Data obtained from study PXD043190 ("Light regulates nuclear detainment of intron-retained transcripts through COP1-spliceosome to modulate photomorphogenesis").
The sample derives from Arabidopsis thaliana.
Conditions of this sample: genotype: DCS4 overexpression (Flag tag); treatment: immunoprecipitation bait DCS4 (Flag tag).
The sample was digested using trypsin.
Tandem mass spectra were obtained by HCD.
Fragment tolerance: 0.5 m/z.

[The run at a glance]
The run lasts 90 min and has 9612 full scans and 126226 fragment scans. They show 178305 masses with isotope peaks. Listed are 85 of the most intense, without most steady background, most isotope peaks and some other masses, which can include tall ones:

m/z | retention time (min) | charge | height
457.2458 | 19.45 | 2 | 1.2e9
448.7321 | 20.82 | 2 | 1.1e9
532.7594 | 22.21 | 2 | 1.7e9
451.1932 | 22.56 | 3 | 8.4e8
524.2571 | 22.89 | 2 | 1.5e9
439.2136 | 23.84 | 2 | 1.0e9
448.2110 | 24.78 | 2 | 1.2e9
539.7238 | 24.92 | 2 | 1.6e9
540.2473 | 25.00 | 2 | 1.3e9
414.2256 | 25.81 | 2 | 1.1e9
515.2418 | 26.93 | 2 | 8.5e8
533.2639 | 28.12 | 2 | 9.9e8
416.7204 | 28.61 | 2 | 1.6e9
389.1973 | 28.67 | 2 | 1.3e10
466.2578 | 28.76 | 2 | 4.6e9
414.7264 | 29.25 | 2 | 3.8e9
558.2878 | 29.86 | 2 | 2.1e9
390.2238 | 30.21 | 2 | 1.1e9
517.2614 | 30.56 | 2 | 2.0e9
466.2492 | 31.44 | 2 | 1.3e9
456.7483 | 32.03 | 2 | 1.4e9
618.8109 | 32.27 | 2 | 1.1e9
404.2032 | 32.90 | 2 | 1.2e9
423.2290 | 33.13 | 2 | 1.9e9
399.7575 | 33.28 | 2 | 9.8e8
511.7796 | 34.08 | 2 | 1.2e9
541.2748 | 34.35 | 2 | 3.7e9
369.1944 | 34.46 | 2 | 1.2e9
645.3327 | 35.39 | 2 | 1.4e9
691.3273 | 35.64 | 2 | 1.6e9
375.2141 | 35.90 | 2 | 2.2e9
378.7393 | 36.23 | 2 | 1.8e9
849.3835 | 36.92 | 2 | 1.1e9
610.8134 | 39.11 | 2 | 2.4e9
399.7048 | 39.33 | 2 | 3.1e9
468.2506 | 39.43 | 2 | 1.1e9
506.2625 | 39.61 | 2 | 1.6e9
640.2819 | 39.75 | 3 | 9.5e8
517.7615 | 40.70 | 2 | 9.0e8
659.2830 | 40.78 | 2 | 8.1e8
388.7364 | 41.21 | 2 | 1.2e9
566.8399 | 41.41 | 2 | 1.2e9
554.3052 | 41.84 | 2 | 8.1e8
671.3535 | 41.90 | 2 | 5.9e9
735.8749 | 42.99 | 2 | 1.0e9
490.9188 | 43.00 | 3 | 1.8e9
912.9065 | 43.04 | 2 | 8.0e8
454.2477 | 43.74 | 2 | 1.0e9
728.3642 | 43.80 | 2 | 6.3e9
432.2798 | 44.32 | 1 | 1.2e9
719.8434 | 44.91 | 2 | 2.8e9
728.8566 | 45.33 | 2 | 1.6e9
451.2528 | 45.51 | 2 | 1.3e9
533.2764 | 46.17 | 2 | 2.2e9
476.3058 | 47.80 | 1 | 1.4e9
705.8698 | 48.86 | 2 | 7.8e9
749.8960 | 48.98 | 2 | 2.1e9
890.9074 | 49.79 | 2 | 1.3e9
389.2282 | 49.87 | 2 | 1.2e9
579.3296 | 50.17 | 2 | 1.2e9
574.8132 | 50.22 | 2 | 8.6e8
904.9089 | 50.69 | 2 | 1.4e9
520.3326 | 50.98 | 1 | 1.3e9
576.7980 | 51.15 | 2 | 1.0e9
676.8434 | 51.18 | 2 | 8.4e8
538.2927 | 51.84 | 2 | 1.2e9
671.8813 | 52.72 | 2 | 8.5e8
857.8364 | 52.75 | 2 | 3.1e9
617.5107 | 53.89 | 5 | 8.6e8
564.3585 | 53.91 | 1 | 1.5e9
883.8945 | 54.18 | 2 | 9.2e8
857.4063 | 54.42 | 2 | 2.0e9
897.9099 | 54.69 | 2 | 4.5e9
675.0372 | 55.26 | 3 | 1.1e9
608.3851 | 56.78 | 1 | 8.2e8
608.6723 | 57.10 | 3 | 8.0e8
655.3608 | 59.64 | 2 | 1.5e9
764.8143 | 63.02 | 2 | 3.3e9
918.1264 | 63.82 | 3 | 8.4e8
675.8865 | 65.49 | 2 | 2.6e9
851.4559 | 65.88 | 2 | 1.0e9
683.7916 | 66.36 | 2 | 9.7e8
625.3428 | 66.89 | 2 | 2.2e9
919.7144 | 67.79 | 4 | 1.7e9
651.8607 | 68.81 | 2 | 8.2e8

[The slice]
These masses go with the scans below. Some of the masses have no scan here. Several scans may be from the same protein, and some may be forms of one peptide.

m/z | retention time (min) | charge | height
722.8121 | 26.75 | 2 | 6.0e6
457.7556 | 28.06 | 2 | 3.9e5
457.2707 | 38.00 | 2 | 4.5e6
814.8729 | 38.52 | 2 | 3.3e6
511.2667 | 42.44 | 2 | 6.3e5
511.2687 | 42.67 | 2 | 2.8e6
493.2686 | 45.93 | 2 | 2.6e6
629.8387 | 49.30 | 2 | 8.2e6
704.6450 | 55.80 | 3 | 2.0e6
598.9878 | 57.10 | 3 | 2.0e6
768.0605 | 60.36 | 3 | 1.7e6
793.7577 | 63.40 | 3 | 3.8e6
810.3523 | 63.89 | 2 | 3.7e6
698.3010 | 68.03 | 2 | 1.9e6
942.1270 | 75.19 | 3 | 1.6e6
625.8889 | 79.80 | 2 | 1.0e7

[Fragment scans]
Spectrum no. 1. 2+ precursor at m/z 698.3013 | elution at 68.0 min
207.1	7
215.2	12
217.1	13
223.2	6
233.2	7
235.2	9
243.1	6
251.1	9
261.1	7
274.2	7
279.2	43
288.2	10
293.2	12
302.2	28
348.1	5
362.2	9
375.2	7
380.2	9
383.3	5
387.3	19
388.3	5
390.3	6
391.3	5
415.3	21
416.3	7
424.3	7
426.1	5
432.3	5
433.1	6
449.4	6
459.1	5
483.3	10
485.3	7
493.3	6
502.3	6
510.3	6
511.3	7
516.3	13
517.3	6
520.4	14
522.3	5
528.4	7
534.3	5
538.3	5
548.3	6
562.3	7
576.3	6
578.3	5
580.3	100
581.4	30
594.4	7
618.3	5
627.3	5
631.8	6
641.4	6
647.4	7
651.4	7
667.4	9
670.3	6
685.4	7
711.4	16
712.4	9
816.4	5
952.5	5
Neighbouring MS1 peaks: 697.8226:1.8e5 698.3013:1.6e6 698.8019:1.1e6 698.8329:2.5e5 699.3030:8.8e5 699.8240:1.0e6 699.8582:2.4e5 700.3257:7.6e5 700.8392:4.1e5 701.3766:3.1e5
Peak labels:
y2	279.2
y4	483.3
y5	580.3
y6	711.4
b2	235.2
b6	685.4
b7	816.4
y5-H2O	562.3
b2-H2O	217.1
b3-H2O	288.2
b4-H2O	375.2
b5-H2O	538.3
b6-H2O	667.4
b9-H2O	952.5
a2	207.1
a5	528.4
y5 13C	581.4
y6 13C	712.4
Potential peptides:
1. FSASYEMPGFLM(ox) | firm, 99%
Source protein: Serine hydroxymethyltransferase 4 (SHM4, O23254)

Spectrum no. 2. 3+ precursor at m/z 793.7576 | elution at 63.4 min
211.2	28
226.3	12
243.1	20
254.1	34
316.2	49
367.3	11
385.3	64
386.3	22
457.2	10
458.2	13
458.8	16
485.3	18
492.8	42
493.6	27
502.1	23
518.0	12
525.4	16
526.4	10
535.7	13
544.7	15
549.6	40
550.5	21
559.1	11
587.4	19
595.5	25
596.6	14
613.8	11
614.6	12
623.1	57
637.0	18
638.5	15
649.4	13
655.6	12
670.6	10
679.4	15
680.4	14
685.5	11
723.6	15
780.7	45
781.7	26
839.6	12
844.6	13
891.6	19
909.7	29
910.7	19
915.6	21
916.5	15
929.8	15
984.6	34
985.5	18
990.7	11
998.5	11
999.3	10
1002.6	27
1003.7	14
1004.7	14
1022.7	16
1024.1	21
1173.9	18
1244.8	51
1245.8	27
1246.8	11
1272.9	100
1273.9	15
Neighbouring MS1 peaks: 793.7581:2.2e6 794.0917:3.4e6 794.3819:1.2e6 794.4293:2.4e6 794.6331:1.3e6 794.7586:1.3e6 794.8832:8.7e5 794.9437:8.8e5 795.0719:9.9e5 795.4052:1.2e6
Peak labels:
y4	385.3
y6	595.5
y7	723.6
y8	780.7
y9	909.7
y10	1022.7
y21^2	1004.7
b9	844.6
b10	915.6
b11	1002.6
b11^2	502.1
b13	1244.8
b13^2	623.1
b14^2	679.4
b6-H2O	655.6
b11-H2O	984.6
b12-H2O^2	549.6
b14-H2O^2	670.6
y4 13C	386.3
y8 13C	781.7
y9 13C	910.7
b10 13C	916.5
b11-H2O 13C	985.5
b11 13C	1003.7
b13 13C	1245.8
Potential peptides:
1. M(ox)SHISTGGGASLELLEGKPLPGVL | firm, 98%
Source protein: Phosphoglycerate kinase 3, cytosolic (PGK3, Q9SAJ4)

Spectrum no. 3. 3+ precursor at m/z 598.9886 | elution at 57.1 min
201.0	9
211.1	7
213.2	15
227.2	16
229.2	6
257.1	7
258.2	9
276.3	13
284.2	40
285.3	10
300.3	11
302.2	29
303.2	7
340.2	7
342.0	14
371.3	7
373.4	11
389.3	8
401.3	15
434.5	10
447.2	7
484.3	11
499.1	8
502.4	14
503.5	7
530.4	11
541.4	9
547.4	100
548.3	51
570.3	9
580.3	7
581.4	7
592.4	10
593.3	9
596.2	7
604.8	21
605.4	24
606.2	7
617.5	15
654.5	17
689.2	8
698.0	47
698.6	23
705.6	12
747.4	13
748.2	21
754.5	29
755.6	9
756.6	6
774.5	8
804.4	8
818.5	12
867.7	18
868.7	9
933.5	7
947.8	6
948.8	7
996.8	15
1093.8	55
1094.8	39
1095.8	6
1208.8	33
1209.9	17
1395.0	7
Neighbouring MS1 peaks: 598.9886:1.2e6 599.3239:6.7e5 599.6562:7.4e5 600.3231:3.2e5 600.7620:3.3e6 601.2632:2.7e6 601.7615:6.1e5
Peak labels:
y2	276.3
y3	389.3
y4	502.4
y5	617.5
y6	754.5
y7	867.7
y7^2	434.5
y8	996.8
y9	1093.8
y9^2	547.4
y10	1208.8
y10^2	604.8
y11^2	654.5
y12	1395.0
y12^2	698.0
y13^2	747.4
b3	302.2
b4	401.3
y3-H2O	371.3
y10-H2O^2	596.2
y12-H2O^2	689.2
b3-H2O	284.2
a4	373.4
y6 13C	755.6
y7 13C	868.7
y9 13C	1094.8
y10 13C	1209.9
Potential peptides:
1. TSLVSVDPEIHDLIEK | firm, 99%
Source protein: Serine hydroxymethyltransferase 4 (SHM4, O23254)

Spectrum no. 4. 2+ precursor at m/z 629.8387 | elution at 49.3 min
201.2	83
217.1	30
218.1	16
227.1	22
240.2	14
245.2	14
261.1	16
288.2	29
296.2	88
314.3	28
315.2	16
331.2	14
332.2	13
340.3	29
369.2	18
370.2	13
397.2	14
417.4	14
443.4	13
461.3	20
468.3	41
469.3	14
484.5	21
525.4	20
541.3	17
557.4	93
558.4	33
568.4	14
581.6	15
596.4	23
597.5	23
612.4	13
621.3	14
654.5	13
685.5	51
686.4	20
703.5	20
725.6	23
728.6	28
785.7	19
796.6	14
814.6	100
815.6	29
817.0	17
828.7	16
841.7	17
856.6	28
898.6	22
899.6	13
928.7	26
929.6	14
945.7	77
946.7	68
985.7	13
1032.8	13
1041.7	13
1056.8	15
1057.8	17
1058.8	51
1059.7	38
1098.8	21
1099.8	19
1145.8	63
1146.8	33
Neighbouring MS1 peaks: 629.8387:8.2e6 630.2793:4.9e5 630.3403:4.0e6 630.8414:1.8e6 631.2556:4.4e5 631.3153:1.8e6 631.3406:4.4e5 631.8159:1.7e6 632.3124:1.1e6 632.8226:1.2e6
Peak labels:
y4	331.2
y6	557.4
y7	685.5
y8	814.6
y9	945.7
y10	1058.8
y11	1145.8
b2	201.2
b3	314.3
b8	928.7
b9	1041.7
b10	1098.8
y8-H2O	796.6
b3-H2O	296.2
a4	417.4
parent-H2O^2	621.3
y6 13C	558.4
y7 13C	686.4
y8 13C	815.6
b8 13C	929.6
y10 13C	1059.7
y11 13C	1146.8
Potential peptides:
1. ISLMEKPELGAA | firm, 99%
Source protein: Pentatricopeptide repeat-containing protein At1g02150 (At1g02150, Q8LPS6)

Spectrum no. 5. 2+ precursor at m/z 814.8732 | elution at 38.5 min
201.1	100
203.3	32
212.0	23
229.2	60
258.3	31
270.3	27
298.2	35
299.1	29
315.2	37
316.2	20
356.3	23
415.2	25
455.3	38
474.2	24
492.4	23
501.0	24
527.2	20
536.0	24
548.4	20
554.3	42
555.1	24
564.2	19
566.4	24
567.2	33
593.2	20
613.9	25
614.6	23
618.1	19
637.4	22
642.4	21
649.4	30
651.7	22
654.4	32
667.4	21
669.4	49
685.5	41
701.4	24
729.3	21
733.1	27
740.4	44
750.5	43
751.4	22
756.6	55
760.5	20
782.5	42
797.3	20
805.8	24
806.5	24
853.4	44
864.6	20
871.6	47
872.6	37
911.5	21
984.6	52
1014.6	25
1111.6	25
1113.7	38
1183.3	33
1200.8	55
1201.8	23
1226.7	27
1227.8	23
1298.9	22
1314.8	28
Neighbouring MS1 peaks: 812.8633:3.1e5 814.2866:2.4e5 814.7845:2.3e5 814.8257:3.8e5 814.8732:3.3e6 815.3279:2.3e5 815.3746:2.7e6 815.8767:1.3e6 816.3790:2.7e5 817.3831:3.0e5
Peak labels:
y2	203.3
y5	548.4
y6	685.5
y7	756.6
y8	871.6
y9	984.6
y10	1113.7
y11	1200.8
y12	1314.8
b2	201.1
b3	315.2
y6-H2O	667.4
parent-H2O^2	805.8
y11 13C	1201.8
Potential peptides:
1. TVNNSEIDAHETDAL | firm, 99%
Source protein: Pentatricopeptide repeat-containing protein At1g02150 (At1g02150, Q8LPS6)

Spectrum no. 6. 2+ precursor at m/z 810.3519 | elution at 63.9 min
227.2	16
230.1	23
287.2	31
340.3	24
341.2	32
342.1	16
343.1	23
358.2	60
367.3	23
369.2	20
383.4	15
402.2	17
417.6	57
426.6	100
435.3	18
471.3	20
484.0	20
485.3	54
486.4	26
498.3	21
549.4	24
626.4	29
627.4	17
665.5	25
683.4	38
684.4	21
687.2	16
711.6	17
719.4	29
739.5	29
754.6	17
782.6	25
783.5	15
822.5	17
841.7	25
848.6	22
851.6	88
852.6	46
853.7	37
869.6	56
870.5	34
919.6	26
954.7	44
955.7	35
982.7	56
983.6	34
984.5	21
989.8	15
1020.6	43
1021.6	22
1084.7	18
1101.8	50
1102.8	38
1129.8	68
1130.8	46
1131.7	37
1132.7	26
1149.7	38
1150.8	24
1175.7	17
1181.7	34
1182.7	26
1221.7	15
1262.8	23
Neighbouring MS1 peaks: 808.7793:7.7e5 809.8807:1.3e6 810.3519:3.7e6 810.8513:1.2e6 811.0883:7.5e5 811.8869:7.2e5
Peak labels:
y2	287.2
y3	402.2
y4	549.4
y6	719.4
y7	848.6
y8	919.6
y9	1020.6
y10	1149.7
y11	1262.8
b2	230.1
b3	358.2
b4	471.3
b3-H2O	340.3
b3-NH3	341.2
b6-H2O	683.4
y9 13C	1021.6
y10 13C	1150.8
Potential peptides:
1. NDQLETAEGLFDHM | firm, 99%
Source protein: Pentatricopeptide repeat-containing protein At1g02150 (At1g02150, Q8LPS6)

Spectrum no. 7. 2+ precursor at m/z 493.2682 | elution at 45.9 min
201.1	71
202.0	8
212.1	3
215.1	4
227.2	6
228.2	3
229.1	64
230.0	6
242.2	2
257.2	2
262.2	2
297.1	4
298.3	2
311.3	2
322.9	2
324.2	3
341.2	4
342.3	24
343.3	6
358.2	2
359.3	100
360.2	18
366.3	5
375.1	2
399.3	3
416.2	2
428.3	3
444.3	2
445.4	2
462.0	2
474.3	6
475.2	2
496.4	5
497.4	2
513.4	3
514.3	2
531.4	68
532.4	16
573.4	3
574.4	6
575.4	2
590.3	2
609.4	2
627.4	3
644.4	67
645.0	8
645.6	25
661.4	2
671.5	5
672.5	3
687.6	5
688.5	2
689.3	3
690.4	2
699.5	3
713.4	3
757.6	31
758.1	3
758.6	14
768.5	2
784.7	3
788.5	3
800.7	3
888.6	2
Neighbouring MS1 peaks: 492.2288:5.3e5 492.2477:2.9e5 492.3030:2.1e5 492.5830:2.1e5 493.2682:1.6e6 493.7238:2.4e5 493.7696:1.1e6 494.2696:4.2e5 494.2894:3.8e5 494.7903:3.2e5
Peak labels:
y2	262.2
y3	359.3
y4	474.3
y5	531.4
y6	644.4
y7	757.6
b2	229.1
b3	342.3
b3-H2O	324.2
b6-H2O	609.4
a2	201.1
y3 13C	360.2
y4 13C	475.2
y5 13C	532.4
Potential peptides:
1. DLLLGDPSR | firm, 99%
Source protein: Putative ion channel POLLUX-like 1 (At5g02940, Q8VZM7)

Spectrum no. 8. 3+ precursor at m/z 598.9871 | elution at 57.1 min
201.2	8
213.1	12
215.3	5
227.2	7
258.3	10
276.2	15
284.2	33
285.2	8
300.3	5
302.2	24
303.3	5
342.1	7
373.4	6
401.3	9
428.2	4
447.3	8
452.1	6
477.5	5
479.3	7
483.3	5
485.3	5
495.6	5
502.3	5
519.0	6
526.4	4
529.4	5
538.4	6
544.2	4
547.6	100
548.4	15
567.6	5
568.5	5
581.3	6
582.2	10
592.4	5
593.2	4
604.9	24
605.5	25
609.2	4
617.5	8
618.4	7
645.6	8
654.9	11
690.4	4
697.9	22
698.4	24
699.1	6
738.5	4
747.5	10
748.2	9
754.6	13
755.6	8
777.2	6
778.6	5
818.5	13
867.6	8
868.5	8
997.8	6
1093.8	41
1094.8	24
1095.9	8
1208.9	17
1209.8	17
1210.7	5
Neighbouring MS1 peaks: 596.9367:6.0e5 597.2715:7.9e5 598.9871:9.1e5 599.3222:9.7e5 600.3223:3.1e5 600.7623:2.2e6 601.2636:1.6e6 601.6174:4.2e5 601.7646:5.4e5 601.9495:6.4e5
The same precursor as scan 3 and at about the same time. Recurring here: that scan's y6, y7, y9, y9^2, y10, y10^2, y12^2 and y13^2.
Peak labels:
y2	276.2
y4	502.3
y5	617.5
y6	754.6
y7	867.6
y9	1093.8
y9^2	547.6
y10	1208.9
y10^2	604.9
y12^2	697.9
y13^2	747.5
b3	302.2
b4	401.3
y2-H2O	258.3
b3-H2O	284.2
y6 13C	755.6
y9 13C	1094.8
Potential peptides:
1. TSLVSVDPEIHDLIEK | firm, 99%
Source protein: Serine hydroxymethyltransferase 4 (SHM4, O23254)

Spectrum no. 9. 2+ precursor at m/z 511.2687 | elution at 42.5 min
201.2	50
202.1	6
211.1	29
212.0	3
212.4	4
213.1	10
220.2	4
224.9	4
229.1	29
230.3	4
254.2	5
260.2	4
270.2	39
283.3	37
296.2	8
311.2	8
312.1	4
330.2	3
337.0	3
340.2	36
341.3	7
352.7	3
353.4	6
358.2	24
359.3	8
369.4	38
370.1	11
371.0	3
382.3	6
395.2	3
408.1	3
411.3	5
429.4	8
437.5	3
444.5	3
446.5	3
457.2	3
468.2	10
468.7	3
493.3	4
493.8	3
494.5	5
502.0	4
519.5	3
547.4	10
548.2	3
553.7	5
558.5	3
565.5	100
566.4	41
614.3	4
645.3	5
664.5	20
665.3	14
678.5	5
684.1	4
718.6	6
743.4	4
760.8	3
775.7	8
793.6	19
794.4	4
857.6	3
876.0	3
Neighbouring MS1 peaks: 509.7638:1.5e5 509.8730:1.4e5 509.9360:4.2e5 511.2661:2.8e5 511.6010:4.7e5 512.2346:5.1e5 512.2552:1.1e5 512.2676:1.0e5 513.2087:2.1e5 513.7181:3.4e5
Peak labels:
y2	213.1
y3	270.2
y4	369.4
y5	468.2
y6	565.5
y6^2	283.3
y7	664.5
y8	793.6
b2	229.1
b3	358.2
b4	457.2
y6-H2O	547.4
b2-H2O	211.1
b3-H2O	340.2
a2	201.2
a3	330.2
a4	429.4
b3 13C	359.3
y6 13C	566.4
Potential peptides:
1. EVEVPVVGGH | firm, 99%
Source protein: Malate dehydrogenase 1, peroxisomal (PMDH1, O82399)

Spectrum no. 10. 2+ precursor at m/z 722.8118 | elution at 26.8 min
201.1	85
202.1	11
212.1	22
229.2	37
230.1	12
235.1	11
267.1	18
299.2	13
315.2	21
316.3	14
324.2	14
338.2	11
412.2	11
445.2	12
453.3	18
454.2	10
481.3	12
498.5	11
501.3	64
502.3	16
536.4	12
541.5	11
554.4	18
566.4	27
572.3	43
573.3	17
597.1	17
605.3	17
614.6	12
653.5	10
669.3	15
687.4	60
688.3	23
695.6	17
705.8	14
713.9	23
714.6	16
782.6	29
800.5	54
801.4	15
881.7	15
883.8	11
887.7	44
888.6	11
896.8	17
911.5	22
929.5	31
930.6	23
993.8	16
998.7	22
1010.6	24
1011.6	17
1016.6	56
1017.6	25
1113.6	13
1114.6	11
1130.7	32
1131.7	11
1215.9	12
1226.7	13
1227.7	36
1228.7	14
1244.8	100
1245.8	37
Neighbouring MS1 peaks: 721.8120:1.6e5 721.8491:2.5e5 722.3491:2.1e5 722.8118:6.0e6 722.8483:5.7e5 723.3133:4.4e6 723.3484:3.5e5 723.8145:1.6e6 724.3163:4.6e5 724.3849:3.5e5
Against scan 5, this peptide measures about 184.12 Da lighter. Shared peaks include scan 5's b2 and b3. Shifted by that mass: scan 5's y6 to 501.3 (y4 here), y7 to 572.3 (y5 here), y8 to 687.4 (y6 here), y9 to 800.5 (y7 here), y10 to 929.5 (y8 here).
Peak labels:
y2	235.1
y4	501.3
y5	572.3
y6	687.4
y7	800.5
y8	929.5
y9	1016.6
y10	1130.7
y11	1244.8
b2	201.1
b3	315.2
y5-H2O	554.4
y6-H2O	669.3
y8-H2O	911.5
y10-NH3	1113.6
b4-NH3	412.2
b5-H2O	498.5
parent-H2O^2	713.9
y4 13C	502.3
y5 13C	573.3
y6 13C	688.3
y7 13C	801.4
y8 13C	930.6
y9 13C	1017.6
y10-NH3 13C	1114.6
y10 13C	1131.7
y11 13C	1245.8
Potential peptides:
1. TVNNSEIDAHETD | firm, 99%
Source protein: Pentatricopeptide repeat-containing protein At1g02150 (At1g02150, Q8LPS6)

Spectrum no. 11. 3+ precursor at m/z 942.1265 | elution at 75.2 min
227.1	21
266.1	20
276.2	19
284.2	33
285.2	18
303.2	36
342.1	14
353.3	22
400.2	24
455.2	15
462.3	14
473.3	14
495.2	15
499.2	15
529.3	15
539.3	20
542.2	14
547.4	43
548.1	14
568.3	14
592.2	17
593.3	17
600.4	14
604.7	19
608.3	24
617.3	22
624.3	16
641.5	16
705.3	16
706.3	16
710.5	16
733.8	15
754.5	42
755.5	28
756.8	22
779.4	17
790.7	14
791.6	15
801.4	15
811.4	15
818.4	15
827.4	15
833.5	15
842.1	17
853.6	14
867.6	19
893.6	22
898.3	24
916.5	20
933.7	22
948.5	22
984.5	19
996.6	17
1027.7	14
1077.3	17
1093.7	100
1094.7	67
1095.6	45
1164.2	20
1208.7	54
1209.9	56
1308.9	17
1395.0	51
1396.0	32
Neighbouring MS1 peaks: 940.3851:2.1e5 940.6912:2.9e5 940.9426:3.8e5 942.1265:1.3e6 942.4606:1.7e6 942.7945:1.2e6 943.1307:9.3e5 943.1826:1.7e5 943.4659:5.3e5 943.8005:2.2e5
Relative to scan 3, this peptide measures about 1029.41 Da heavier. The peaks in common include that scan's y2, y5, y6, y7, y8, y9, y9^2 and y10.
Peak labels:
y2	276.2
y5	617.3
y6	754.5
y7	867.6
y8	996.6
y9	1093.7
y9^2	547.4
y10	1208.7
y16^2	898.3
b2	303.2
b3	400.2
b8	916.5
b5-H2O	568.3
b22-H2O^2	1209.9
y9 13C	1094.7
Potential peptides:
1. (ac)-MEPVSSWGNTSLVSVDPEIHDLIEK | firm, 99%
Source protein: Serine hydroxymethyltransferase 4 (SHM4, O23254)

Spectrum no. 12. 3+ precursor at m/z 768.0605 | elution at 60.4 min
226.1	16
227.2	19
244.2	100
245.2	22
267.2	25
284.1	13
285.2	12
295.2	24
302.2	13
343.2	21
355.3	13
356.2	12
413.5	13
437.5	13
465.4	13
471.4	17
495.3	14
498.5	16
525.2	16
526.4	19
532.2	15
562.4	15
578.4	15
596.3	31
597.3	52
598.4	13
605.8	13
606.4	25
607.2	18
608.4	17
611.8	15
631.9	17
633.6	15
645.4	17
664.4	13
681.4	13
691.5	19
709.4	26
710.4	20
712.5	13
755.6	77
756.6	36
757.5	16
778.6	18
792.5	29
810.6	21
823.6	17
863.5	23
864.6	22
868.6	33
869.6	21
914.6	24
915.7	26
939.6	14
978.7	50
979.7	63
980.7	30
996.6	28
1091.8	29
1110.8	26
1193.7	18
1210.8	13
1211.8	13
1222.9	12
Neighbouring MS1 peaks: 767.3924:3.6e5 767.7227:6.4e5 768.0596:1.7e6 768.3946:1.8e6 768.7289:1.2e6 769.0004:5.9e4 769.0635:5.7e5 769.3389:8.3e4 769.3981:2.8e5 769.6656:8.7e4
Peak labels:
y2	244.2
y3	343.2
y4	471.4
y7	755.6
y8	868.6
y9	996.6
y11^2	611.8
b2	295.2
b4	525.2
b5	596.3
b6	709.4
y2-NH3	227.2
y9-H2O	978.7
y9-NH3	979.7
a2	267.2
a6 or y6-NH3	681.4
y7 13C	756.6
y8 13C	869.6
Potential peptides:
1. M(ox)FTEAITVNGPEQLGNIQVPK | firm, 99%
Source protein: NAD(P)H-quinone oxidoreductase subunit H, chloroplastic (ndhH, P56753)

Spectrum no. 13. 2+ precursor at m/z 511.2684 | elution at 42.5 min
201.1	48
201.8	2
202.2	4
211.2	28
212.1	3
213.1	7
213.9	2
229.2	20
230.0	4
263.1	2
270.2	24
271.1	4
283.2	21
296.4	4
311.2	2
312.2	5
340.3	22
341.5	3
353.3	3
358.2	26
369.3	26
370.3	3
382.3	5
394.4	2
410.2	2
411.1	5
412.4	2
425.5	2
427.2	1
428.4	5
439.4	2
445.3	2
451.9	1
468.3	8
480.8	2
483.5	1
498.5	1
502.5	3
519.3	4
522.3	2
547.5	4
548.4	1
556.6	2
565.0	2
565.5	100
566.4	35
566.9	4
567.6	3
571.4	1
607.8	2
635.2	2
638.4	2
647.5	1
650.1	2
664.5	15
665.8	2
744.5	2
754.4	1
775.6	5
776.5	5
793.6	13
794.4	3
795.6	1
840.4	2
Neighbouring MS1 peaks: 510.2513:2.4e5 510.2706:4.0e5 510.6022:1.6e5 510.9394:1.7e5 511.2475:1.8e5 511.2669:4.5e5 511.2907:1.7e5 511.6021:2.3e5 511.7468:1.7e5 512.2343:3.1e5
The same precursor as scan 9 and at about the same time. Recurring here: that scan's y2, y3, y4, y5, y6, y6^2, y7 and y8.
Peak labels:
y2	213.1
y3	270.2
y4	369.3
y5	468.3
y6	565.5
y6^2	283.2
y7	664.5
y8	793.6
b2	229.2
b3	358.2
b2-H2O	211.2
b3-H2O	340.3
a2	201.1
y4 13C	370.3
y6 13C	566.4
Potential peptides:
1. EVEVPVVGGH | firm, 99%
Source protein: Malate dehydrogenase 1, peroxisomal (PMDH1, O82399)

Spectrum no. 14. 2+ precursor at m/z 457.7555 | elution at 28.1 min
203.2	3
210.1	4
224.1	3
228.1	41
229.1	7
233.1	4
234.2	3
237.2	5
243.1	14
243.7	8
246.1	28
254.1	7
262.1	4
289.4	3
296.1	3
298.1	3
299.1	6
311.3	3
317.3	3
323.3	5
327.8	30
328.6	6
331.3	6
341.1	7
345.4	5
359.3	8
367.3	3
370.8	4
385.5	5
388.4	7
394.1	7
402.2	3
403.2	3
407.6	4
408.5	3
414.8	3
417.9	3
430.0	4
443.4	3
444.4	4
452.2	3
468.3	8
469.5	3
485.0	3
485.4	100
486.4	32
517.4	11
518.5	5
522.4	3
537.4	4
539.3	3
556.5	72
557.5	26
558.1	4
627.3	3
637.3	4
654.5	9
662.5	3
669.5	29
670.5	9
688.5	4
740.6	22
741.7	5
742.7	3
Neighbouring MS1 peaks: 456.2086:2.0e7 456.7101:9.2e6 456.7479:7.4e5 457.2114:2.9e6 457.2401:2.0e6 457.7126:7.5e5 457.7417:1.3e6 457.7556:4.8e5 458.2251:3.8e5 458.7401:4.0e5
Peak labels:
y4	388.4
y5	485.4
y6	556.5
y7	669.5
y8	740.6
b3	246.1
b4	359.3
y5-NH3	468.3
y5-NH3 13C	469.5
y5 13C	486.4
y6 13C	557.5
y7 13C	670.5
y8 13C	741.7
Potential peptides:
1. SSALAPGGVR | firm, 99%
Source protein: Serine hydroxymethyltransferase 4 (SHM4, O23254)

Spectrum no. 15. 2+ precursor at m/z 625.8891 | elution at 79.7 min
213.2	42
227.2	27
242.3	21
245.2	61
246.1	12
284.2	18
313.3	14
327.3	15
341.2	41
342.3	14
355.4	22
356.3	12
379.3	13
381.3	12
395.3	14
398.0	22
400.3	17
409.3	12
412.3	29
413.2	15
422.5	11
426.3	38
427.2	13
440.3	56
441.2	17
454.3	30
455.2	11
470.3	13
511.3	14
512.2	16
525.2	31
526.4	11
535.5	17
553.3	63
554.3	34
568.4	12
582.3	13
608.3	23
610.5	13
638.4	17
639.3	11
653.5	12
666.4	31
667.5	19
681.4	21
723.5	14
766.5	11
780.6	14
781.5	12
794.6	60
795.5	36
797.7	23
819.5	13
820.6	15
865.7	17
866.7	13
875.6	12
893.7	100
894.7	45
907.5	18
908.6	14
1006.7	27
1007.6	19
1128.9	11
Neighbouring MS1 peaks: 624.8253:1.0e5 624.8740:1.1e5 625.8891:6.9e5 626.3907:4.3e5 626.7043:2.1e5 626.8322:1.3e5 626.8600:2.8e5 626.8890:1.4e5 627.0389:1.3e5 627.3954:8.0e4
Peak labels:
y2	245.2
y8	797.7
b2	213.2
b3	284.2
b4	341.2
b5	454.3
b9	794.6
b10	893.7
b11	1006.7
y2-H2O	227.2
b10-H2O	875.6
a4	313.3
a5	426.3
b5 13C	455.2
b9 13C	795.5
b10 13C	894.7
b11 13C	1007.6
Potential peptides:
1. LVAGLPEGGVLLL | firm, 98%
Source protein: Phosphoglycerate kinase 3, cytosolic (PGK3, Q9SAJ4)

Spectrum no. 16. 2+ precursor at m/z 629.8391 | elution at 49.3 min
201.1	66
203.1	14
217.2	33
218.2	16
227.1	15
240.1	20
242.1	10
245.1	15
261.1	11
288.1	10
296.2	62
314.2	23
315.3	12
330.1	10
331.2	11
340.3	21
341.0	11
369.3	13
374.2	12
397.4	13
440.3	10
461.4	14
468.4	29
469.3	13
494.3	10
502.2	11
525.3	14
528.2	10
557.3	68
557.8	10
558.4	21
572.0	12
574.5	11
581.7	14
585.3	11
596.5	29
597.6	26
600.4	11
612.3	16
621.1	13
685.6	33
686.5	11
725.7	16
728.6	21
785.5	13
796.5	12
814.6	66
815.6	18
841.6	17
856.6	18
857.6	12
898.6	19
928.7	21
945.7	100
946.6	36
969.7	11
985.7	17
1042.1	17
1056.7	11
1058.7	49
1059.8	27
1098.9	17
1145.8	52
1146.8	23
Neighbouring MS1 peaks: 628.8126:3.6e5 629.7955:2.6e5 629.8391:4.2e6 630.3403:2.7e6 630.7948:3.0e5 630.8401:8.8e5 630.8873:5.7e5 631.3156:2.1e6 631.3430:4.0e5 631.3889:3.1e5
Same precursor as scan 4 and at about the same time. Shared peaks include that scan's b10, y4, y6, y7, y8, y9, y10 and y11.
Peak labels:
y4	331.2
y6	557.3
y7	685.6
y8	814.6
y9	945.7
y10	1058.7
y11	1145.8
b2	201.1
b3	314.2
b5	574.5
b8	928.7
b10	1098.9
b3-H2O	296.2
parent-H2O^2	621.1
y7 13C	686.5
y8 13C	815.6
y9 13C	946.6
y10 13C	1059.8
y11 13C	1146.8
Potential peptides:
1. ISLMEKPELGAA | firm, 99%
Source protein: Pentatricopeptide repeat-containing protein At1g02150 (At1g02150, Q8LPS6)

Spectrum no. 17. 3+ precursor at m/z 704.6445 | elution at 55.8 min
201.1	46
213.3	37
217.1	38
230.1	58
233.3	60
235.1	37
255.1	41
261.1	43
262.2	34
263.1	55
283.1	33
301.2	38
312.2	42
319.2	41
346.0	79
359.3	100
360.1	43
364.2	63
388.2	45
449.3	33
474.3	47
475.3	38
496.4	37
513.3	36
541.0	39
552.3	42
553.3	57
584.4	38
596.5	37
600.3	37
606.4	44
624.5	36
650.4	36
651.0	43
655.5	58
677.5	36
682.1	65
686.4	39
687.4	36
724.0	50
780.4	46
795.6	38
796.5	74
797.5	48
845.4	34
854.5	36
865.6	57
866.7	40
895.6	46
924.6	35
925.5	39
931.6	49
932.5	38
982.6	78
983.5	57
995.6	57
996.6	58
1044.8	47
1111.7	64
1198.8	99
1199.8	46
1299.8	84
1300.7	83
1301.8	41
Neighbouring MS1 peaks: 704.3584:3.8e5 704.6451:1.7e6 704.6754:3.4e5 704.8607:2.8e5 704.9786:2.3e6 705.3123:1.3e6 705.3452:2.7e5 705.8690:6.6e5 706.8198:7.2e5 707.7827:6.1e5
Peak labels:
y3	359.3
y4	496.4
y7	796.5
y8	895.6
y9	982.6
y10	1111.7
y11	1198.8
y12	1299.8
y12^2	650.4
y13^2	724.0
b2	319.2
y5 or b4	553.3
b13^2 or y14^2	780.4
y7 13C	797.5
y11 13C	1199.8
y12 13C	1300.7
Potential peptides:
1. (ac)-M(ox)ESFLFTSESVNEGHPDK | firm, 99%
Source protein: S-adenosylmethionine synthase 4 (METK4, Q9LUT2)

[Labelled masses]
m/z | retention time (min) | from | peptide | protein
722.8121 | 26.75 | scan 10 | TVNNSEIDAHETD | At1g02150
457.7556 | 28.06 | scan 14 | SSALAPGGVR | SHM4
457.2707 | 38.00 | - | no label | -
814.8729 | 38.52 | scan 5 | TVNNSEIDAHETDAL | At1g02150
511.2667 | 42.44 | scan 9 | EVEVPVVGGH | PMDH1
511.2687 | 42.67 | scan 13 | EVEVPVVGGH | PMDH1
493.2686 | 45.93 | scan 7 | DLLLGDPSR | At5g02940
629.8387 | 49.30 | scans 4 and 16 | ISLMEKPELGAA | At1g02150
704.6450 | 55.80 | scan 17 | (ac)-M(ox)ESFLFTSESVNEGHPDK | METK4
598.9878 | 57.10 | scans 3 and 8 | TSLVSVDPEIHDLIEK | SHM4
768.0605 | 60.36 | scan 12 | M(ox)FTEAITVNGPEQLGNIQVPK | ndhH
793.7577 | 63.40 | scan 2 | M(ox)SHISTGGGASLELLEGKPLPGVL | PGK3
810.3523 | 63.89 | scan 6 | NDQLETAEGLFDHM | At1g02150
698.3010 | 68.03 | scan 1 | FSASYEMPGFLM(ox) | SHM4
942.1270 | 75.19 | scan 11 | (ac)-MEPVSSWGNTSLVSVDPEIHDLIEK | SHM4
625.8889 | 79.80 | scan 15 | LVAGLPEGGVLLL | PGK3

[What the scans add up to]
- Scans 1, 3, 8, 11 and 14: 4 peptides of Serine hydroxymethyltransferase 4 (SHM4, O23254). These scans cover residues 1-25, 380-389 and 453-464 of its 471 residues.
- Scans 2 and 15: 2 peptides of Phosphoglycerate kinase 3, cytosolic (PGK3, Q9SAJ4). These scans cover residues 106-118 and 373-396 of its 401 residues.
- Scans 4, 5, 6, 10 and 16: 4 peptides of Pentatricopeptide repeat-containing protein At1g02150 (At1g02150, Q8LPS6). These scans cover residues 73-84, 393-406 and 502-516 of its 524 residues.